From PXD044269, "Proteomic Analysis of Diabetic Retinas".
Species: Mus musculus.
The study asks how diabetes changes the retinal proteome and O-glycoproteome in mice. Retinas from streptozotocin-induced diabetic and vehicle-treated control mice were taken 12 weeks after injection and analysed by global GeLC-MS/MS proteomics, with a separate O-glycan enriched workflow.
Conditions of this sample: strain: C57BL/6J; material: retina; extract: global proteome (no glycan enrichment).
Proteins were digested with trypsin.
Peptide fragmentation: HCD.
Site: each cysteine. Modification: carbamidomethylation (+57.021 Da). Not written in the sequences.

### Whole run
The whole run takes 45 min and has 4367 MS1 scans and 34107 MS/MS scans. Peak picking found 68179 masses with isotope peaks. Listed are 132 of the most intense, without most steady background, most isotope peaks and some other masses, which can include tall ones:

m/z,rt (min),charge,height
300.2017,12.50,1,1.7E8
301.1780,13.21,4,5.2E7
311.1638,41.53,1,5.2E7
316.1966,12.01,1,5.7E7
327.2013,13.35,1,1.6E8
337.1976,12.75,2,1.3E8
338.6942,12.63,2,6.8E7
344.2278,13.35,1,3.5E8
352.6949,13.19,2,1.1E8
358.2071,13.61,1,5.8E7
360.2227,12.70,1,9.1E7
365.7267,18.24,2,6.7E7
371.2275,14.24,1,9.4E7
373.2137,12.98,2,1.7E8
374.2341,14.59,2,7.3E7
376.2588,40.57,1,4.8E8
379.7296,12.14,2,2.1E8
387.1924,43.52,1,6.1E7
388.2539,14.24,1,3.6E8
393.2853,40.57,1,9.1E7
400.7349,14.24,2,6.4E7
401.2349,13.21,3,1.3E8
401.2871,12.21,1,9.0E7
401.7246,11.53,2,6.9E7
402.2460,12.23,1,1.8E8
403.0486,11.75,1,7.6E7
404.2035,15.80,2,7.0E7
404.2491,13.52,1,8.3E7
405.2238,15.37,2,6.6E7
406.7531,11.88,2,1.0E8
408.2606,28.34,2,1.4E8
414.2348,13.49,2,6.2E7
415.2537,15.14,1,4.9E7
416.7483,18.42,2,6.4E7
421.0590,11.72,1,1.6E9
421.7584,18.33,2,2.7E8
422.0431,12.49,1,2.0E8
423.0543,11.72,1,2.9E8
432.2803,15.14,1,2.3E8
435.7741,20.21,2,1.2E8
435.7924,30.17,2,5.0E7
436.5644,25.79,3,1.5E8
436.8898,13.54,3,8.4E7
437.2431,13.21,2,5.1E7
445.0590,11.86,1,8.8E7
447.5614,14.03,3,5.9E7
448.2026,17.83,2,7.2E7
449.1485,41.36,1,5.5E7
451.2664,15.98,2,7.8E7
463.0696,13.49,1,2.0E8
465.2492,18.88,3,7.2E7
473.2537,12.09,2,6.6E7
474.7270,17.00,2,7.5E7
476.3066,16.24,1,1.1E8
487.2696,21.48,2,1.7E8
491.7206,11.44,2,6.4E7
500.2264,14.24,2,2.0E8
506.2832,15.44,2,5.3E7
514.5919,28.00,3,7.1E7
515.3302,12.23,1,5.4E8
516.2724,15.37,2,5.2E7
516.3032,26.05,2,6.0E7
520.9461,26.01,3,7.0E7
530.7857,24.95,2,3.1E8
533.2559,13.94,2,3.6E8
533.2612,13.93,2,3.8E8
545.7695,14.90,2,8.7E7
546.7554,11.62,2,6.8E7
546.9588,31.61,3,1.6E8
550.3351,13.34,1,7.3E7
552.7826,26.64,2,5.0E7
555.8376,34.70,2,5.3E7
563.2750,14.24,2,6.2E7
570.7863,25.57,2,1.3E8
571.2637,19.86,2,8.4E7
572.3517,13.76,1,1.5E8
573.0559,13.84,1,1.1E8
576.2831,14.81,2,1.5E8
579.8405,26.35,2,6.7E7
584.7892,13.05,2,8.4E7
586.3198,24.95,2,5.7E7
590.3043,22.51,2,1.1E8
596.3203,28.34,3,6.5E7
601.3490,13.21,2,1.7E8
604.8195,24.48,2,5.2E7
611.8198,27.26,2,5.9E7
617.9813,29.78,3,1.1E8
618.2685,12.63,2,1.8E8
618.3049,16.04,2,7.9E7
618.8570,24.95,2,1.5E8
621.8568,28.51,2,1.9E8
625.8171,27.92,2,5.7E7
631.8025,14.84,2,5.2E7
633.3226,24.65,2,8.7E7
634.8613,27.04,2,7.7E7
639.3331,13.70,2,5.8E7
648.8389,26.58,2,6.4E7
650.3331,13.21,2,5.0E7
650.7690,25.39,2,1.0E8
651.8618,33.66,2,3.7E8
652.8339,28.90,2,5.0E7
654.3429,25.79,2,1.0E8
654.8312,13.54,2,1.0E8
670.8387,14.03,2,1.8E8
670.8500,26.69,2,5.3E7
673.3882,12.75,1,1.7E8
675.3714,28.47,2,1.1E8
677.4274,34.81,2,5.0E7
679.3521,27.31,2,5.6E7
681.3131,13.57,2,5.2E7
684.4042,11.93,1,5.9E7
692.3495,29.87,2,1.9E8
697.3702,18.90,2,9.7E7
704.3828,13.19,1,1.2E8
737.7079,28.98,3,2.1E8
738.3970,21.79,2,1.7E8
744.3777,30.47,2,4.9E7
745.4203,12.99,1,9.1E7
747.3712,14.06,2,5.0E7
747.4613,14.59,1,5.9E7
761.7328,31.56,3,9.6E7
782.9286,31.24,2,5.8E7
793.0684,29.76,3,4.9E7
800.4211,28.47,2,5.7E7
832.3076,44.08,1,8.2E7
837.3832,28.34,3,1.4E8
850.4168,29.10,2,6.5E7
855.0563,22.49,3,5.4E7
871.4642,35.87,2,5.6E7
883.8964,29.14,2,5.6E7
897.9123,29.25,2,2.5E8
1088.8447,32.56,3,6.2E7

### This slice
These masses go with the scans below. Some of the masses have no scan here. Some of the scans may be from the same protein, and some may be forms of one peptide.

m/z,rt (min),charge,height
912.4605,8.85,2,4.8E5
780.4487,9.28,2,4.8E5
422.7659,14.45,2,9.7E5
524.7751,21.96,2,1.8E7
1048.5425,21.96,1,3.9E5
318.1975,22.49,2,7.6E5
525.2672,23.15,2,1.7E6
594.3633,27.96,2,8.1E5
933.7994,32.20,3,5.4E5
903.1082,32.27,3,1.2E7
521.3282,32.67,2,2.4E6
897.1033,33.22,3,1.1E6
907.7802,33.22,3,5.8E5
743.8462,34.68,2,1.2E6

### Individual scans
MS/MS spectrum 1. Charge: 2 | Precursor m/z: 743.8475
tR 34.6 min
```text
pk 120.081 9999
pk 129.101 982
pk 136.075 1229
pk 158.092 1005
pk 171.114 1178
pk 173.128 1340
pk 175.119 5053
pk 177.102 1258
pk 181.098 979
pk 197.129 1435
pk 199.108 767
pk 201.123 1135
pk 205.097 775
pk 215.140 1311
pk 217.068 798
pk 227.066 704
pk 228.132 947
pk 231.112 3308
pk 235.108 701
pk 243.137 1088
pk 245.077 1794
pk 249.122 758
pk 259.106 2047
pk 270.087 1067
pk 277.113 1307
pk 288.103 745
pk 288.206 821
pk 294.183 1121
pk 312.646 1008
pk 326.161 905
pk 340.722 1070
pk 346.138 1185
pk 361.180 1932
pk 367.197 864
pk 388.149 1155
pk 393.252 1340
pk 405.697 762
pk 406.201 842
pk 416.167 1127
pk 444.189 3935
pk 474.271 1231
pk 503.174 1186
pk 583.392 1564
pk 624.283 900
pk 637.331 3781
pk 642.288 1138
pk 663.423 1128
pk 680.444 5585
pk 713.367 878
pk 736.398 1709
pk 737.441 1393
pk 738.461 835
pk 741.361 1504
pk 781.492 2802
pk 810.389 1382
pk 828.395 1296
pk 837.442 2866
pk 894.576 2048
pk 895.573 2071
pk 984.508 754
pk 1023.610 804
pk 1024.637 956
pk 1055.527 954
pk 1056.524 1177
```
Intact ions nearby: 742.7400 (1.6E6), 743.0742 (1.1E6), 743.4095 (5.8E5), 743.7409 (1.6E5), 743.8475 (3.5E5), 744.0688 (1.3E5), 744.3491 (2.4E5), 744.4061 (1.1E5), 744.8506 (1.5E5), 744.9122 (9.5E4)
Rank 1: (-17.03)-QFEDFTVYLGER 99%
Assigned peaks: 120.081 imm. F, 136.075 imm. Y, 158.092 y1-NH3, 175.119 y1, 231.112 a2, 259.106 b2, 361.180 y3, 388.149 b3, 474.271 y4, 503.174 b4, 637.331 y5, 736.398 y6, 837.442 y7, 984.508 y8

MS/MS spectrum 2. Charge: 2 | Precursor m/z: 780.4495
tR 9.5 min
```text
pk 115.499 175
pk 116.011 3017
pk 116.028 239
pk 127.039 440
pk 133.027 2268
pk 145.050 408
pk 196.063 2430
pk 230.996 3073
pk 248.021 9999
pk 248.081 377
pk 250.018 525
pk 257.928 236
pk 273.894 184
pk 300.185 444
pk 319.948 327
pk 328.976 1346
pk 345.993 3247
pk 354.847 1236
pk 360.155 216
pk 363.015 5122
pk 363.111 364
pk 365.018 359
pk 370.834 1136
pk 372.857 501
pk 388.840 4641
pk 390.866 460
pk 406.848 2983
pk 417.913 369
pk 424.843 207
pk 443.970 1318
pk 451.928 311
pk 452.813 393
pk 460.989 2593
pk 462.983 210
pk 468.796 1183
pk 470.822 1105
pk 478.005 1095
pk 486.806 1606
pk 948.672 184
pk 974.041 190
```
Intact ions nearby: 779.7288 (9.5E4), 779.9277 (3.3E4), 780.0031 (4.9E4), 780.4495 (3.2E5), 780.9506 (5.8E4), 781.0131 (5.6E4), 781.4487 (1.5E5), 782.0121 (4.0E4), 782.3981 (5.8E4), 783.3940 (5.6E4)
Rank 1: no reliable match

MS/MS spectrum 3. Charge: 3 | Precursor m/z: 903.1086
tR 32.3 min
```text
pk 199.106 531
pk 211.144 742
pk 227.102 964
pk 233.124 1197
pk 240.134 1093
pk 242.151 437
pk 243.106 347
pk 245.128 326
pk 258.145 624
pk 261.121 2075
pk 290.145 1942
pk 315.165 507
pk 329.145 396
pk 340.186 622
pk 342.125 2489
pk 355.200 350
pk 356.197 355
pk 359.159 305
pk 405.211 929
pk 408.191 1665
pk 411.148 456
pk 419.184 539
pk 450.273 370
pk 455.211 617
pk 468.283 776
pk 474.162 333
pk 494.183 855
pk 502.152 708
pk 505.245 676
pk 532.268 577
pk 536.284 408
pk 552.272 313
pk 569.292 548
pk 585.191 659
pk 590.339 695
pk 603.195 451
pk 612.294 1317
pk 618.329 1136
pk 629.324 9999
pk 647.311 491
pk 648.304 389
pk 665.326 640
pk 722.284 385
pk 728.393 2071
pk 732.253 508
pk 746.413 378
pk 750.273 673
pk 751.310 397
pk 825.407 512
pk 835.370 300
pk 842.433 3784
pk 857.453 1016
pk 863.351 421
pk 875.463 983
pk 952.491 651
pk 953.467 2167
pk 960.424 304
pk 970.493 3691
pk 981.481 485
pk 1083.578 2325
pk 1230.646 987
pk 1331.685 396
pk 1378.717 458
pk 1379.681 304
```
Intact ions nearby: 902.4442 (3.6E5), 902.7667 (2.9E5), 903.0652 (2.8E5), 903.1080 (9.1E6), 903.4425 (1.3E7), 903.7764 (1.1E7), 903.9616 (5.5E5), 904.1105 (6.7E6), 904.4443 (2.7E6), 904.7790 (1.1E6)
Rank 1: EKPYFPIPEDCTFIQNVPLEDR 99%
Assigned peaks: 199.106 int PE-CO, 211.144 int PI, 227.102 int PE, 240.134 b2-H2O, 242.151 int IQ, 243.106 int QN, 245.128 int FP, 258.145 b2, 261.121 int PY, 290.145 y2, 315.165 y5++, 340.186 int IPE, 355.200 b3, 408.191 int PYF, 419.184 y3, 455.211 int IPED, 505.245 int PYFP, 532.268 y4, 536.284 int KPYF, 612.294 y5-NH3, 618.329 int PYFPI, 629.324 y5, 647.311 b5-H2O, 648.304 b5-NH3, 665.326 b5, 728.393 y6, 750.273 int PEDCTF, 825.407 y7-NH3, 842.433 y7, 857.453 b7-H2O, 875.463 b7, 952.491 y8-H2O, 953.467 y8-NH3, 970.493 y8, 1083.578 y9, 1230.646 y10, 1331.685 y11

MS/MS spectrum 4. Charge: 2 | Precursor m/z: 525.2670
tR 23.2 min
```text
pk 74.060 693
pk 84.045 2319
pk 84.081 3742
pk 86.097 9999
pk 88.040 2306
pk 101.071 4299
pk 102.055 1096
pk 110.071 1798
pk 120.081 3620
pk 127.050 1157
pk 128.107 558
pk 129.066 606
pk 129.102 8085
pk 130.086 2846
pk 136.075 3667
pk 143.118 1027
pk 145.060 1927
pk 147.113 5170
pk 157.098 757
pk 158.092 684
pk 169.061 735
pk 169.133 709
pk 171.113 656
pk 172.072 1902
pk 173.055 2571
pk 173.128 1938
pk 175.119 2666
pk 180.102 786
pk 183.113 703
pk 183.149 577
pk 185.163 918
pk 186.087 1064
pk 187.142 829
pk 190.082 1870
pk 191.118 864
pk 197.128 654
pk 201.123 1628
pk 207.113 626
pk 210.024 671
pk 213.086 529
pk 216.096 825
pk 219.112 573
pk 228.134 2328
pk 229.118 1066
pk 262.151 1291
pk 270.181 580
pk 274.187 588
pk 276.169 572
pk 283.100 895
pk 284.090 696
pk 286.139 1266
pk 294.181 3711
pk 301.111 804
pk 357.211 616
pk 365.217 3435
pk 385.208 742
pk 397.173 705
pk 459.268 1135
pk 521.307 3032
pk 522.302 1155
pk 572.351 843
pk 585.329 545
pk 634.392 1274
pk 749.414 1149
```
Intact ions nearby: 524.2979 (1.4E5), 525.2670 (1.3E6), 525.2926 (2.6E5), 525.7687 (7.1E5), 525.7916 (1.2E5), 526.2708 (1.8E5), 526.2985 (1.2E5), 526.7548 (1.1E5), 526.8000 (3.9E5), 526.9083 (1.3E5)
Rank 1: N(+0.98)GQDLGVAFK 90%; else NGQ(+0.98)DLGVAFK 5%
Assigned peaks for the first candidate: 84.045 imm. Q-NH3, 84.081 imm. K-NH3, 86.097 imm. L/I, 88.040 a1, 101.071 imm. Q, 120.081 imm. F, 129.102 y1-H2O, 130.086 y1-NH3, 145.060 a2, 147.113 y1, 173.055 b2, 228.134 int GVA, 270.181 int LGV, 276.169 y2-H2O, 283.100 b3-H2O, 284.090 b3-NH3, 286.139 int DLG, 294.181 y2, 301.111 b3, 365.217 y3, 385.208 int DLGV, 521.307 y5, 634.392 y6, 749.414 y7

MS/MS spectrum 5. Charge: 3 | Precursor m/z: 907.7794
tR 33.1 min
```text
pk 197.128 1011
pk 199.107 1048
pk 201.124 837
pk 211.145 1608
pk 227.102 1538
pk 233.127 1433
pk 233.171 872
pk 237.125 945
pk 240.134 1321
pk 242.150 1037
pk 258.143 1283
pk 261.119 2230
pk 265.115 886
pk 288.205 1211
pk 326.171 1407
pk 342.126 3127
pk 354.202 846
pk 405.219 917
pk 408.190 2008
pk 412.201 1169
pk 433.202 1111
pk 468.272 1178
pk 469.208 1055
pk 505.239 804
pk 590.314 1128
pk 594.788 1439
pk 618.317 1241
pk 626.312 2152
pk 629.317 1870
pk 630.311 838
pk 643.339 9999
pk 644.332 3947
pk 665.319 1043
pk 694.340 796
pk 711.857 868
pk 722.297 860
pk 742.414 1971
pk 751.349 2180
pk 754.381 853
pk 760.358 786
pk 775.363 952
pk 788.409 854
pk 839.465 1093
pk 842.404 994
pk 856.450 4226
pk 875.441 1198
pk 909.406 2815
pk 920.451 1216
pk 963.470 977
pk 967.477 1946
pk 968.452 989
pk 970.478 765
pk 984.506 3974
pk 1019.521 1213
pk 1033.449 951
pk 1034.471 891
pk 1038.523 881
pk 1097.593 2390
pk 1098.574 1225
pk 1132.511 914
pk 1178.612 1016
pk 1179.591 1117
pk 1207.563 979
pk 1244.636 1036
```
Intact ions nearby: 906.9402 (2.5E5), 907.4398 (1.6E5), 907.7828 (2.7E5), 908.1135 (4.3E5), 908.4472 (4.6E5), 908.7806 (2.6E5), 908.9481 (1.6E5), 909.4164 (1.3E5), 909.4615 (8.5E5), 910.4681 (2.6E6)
Rank 1: EKPYFPIPEDCTFIQNVPLE(+14.02)DR 40%
Assigned peaks: 240.134 b2-H2O, 258.143 b2, 342.126 int PED, 354.202 int PLE(+14.02), 408.190 int PYF, 433.202 y3, 626.312 y5-NH3, 643.339 y5, 665.319 b5, 742.414 y6, 856.450 y7, 967.477 y8-NH3, 984.506 y8, 1097.593 y9

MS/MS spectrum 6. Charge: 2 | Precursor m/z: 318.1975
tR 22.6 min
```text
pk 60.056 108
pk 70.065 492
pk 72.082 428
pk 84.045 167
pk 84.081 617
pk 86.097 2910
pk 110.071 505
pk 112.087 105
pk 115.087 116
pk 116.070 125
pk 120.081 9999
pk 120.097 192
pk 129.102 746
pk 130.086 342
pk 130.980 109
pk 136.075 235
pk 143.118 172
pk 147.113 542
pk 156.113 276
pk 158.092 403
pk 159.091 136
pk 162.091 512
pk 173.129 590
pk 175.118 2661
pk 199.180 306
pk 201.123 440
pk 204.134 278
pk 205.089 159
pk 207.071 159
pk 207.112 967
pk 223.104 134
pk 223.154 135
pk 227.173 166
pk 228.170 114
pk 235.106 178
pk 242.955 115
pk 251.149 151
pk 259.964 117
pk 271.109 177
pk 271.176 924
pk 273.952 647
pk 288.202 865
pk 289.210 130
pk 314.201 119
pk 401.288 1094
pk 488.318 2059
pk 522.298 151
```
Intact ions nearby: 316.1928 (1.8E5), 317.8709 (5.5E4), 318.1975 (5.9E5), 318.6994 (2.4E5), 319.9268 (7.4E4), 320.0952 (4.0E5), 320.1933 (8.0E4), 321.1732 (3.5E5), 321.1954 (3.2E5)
Rank 1: none found

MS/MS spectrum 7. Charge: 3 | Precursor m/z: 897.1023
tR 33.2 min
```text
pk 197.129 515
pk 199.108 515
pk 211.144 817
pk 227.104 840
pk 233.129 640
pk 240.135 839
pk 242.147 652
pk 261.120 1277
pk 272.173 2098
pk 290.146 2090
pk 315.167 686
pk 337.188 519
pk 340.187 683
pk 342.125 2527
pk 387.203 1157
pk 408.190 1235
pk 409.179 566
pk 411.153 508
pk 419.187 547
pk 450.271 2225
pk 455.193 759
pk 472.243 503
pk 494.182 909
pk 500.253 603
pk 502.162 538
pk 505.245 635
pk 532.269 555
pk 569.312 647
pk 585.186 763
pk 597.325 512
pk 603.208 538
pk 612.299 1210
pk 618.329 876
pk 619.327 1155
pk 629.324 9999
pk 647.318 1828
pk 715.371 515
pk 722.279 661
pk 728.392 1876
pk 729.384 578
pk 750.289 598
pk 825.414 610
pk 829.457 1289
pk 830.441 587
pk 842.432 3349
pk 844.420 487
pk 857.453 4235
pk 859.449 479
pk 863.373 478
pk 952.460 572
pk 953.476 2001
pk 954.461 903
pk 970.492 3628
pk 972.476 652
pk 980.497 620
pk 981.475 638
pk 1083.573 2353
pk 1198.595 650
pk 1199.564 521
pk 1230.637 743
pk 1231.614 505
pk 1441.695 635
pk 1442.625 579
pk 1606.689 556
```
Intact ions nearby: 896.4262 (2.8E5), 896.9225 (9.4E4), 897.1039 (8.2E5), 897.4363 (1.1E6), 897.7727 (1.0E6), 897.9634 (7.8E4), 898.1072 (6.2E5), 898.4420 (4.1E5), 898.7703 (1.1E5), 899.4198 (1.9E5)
Relative to scan 3, the neutral mass is about 18.02 Da lighter. Shared peaks include that scan's y3, y4, y5, y5++, y6, y7, y8 and y10. Moved by the same mass: that scan's b3 to 337.188, b5 to 647.318, b7 to 857.453.
Rank 1: (-18.01)-EKPYFPIPEDCTFIQNVPLEDR 55%
Assigned peaks: 197.129 int VP, 199.108 int PE-CO, 211.144 int PI, 227.104 int PE, 240.135 b2, 290.146 y2, 315.167 y5++, 337.188 b3, 340.187 int IPE, 408.190 int PYF, 419.187 y3, 500.253 b4, 502.162 int PEDC, 505.245 int PYFP, 532.269 y4, 603.208 int PEDCT, 612.299 y5-NH3, 618.329 int PYFPI, 619.327 a5, 629.324 y5, 647.318 b5, 728.392 y6, 825.414 y7-NH3, 829.457 a7, 842.432 y7, 857.453 b7, 953.476 y8-NH3, 970.492 y8, 981.475 b16++, 1083.573 b9, 1198.595 b10, 1230.637 y10, 1442.625 b12-NH3

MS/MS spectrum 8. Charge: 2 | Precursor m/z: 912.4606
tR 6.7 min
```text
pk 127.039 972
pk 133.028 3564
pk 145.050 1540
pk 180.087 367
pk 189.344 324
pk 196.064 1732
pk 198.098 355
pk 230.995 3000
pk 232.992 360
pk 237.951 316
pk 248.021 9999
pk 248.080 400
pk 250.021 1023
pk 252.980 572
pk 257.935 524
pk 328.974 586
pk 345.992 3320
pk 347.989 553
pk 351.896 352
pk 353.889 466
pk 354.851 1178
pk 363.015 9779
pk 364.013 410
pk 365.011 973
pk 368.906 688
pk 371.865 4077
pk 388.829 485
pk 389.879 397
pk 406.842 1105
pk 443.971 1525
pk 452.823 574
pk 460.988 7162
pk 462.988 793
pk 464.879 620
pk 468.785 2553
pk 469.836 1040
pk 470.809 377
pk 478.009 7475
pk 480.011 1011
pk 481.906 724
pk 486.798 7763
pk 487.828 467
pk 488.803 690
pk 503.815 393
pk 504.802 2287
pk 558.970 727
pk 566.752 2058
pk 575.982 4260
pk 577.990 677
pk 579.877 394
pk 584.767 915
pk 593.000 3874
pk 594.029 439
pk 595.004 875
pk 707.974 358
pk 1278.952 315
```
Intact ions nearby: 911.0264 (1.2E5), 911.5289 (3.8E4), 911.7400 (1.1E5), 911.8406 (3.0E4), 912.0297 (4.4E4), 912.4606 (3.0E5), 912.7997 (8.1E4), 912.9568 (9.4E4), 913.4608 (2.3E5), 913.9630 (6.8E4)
Rank 1: not identified

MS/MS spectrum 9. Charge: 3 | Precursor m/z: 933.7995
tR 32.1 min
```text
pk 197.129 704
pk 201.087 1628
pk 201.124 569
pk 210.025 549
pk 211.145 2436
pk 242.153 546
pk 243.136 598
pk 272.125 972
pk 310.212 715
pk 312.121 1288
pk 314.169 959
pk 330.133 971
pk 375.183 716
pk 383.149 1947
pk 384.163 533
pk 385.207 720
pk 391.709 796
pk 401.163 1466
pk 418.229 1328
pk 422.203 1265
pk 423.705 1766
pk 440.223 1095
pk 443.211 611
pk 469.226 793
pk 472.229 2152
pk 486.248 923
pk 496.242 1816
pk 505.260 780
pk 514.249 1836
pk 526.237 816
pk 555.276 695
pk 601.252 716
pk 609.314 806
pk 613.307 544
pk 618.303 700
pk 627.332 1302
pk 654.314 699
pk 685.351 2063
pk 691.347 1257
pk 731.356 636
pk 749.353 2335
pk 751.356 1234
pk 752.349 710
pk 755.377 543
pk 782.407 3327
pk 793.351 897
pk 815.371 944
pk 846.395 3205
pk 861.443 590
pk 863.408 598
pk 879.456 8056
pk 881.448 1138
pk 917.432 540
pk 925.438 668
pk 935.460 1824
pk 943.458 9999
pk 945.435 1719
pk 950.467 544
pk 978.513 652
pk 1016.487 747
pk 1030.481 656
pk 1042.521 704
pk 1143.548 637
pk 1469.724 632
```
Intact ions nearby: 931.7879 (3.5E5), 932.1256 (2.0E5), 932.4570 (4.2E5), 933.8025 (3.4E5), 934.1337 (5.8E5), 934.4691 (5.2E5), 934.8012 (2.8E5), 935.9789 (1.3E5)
Rank 1: EAEALLQSMGLTTDSPIVPPPM(+15.99)SPSSK 90%
Assigned peaks: 197.129 int VP, 201.087 b2, 211.145 int PI, 272.125 int AEA, 310.212 int PIV, 312.121 b3-H2O, 314.169 int EAL, 330.133 b3, 375.183 y7++, 383.149 b4-H2O, 385.207 int AEAL, 401.163 b4, 418.229 y4, 423.705 y8++, 472.229 y9++, 496.242 b5-H2O, 505.260 y5, 514.249 b5, 609.314 b6-H2O, 627.332 b6, 685.351 y7-CH4SO, 749.353 y7, 782.407 y8-CH4SO, 846.395 y8, 879.456 y9-CH4SO, 925.438 y9-H2O, 943.458 y9, 1030.481 b10, 1042.521 y10

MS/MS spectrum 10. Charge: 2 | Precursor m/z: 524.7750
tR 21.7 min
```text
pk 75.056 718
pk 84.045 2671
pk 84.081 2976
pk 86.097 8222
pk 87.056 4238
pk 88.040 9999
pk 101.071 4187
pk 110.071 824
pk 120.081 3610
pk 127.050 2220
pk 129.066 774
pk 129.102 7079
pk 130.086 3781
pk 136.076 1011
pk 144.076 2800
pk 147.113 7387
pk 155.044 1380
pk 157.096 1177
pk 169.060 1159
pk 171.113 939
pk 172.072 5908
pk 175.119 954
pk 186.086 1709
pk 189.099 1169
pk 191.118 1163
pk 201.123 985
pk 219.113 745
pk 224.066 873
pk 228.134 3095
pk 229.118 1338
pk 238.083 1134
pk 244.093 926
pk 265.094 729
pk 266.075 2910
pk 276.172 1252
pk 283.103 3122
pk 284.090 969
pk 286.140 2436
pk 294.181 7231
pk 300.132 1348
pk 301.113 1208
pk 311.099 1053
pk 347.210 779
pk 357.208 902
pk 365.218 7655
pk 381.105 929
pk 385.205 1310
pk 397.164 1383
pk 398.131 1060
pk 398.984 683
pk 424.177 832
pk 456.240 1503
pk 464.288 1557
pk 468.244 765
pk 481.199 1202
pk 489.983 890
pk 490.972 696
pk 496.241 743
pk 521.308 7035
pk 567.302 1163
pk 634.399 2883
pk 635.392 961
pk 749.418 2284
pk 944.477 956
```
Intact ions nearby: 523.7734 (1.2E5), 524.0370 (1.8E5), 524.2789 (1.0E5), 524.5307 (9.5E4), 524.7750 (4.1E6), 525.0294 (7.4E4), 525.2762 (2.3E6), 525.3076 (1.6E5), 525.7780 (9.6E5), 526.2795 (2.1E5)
Against scan 4, the neutral mass is about 0.98 Da lighter. The peaks in common include that scan's y1, y2, y3, y5, y6 and y7. Moved by the same mass: that scan's b2 to 172.072, b3 to 300.132.
Rank 1: NGQDLGVAFK 99%
Assigned peaks: 84.045 imm. Q-NH3, 84.081 imm. K-NH3, 86.097 imm. L/I, 87.056 a1, 88.040 imm. D, 101.071 imm. Q, 120.081 imm. F, 129.102 y1-H2O, 130.086 y1-NH3, 144.076 a2, 147.113 y1, 155.044 b2-NH3, 157.096 int GV, 171.113 int LG, 172.072 b2, 186.086 int GQ, 191.118 int AF-CO, 201.123 int DL-CO, 219.113 int AF, 228.134 int GVA, 229.118 int DL, 244.093 int QD, 276.172 y2-H2O, 283.103 b3-NH3, 286.140 int DLG, 294.181 y2, 300.132 b3, 301.113 int GQD, 347.210 y3-H2O, 365.218 y3, 385.205 int DLGV, 398.131 b4-NH3, 464.288 y4, 521.308 y5, 634.399 y6, 749.418 y7

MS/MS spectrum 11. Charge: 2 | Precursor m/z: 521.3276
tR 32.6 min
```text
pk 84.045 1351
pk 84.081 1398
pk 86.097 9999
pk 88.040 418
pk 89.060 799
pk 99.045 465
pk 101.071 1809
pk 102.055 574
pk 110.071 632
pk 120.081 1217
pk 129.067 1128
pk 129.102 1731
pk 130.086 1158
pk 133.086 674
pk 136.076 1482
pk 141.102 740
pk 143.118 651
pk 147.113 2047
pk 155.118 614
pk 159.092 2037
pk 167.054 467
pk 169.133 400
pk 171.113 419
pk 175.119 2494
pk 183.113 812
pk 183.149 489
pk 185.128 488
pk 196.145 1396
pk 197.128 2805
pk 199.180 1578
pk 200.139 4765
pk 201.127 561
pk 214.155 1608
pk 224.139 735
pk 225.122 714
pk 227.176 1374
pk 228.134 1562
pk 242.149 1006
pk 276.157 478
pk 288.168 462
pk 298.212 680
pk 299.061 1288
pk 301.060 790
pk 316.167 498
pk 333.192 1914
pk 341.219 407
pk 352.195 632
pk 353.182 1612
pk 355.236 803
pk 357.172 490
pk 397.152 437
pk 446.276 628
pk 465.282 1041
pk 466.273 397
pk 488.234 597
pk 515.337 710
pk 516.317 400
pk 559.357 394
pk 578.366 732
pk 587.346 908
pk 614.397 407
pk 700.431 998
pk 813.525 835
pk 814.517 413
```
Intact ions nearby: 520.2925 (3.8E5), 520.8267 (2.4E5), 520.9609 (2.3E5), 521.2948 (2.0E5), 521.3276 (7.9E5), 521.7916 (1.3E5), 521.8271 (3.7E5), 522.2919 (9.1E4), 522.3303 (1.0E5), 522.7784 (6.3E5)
Rank 1: QIQLLLWK 98%
Assigned peaks: 84.045 imm. Q-NH3, 84.081 imm. K-NH3, 86.097 imm. L/I, 101.071 a1, 129.102 y1-H2O, 130.086 y1-NH3, 147.113 y1, 159.092 imm. W, 214.155 a2, 224.139 b2-H2O, 225.122 b2-NH3, 242.149 b2, 316.167 y2-NH3, 333.192 y2, 352.195 b3-H2O, 353.182 b3-NH3, 355.236 int IQL, 446.276 y3, 465.282 b4-H2O, 559.357 y4, 578.366 b5-H2O

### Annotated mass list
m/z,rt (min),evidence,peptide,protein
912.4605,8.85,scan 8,not assigned,-
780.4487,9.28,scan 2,not assigned,-
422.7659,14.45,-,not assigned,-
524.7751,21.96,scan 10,NGQDLGVAFK,Hnrnpu
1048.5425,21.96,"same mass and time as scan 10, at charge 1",NGQDLGVAFK,Hnrnpu
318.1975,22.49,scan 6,not assigned,-
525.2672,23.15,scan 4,N(+0.98)GQDLGVAFK (site uncertain),Hnrnpu
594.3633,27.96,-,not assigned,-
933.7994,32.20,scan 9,EAEALLQSMGLTTDSPIVPPPM(+15.99)SPSSK,Dync1i2
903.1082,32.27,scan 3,EKPYFPIPEDCTFIQNVPLEDR,Hnrnpu
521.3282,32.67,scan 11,QIQLLLWK,Abca4 (or a close relative)
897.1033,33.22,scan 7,(-18.01)-EKPYFPIPEDCTFIQNVPLEDR (uncertain),"Hnrnpu, if the peptide is right"
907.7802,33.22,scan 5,EKPYFPIPEDCTFIQNVPLE(+14.02)DR (only a guess),"Hnrnpu, if the peptide is right"
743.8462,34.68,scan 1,(-17.03)-QFEDFTVYLGER,Cp

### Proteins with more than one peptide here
- Scans 3, 4 and 10: 2 peptides of Heterogeneous nuclear ribonucleoprotein U (Hnrnpu, Q8VEK3). These scans cover residues 400-409 and 439-460 of its 800 residues. Scans 5 and 7 may belong here too.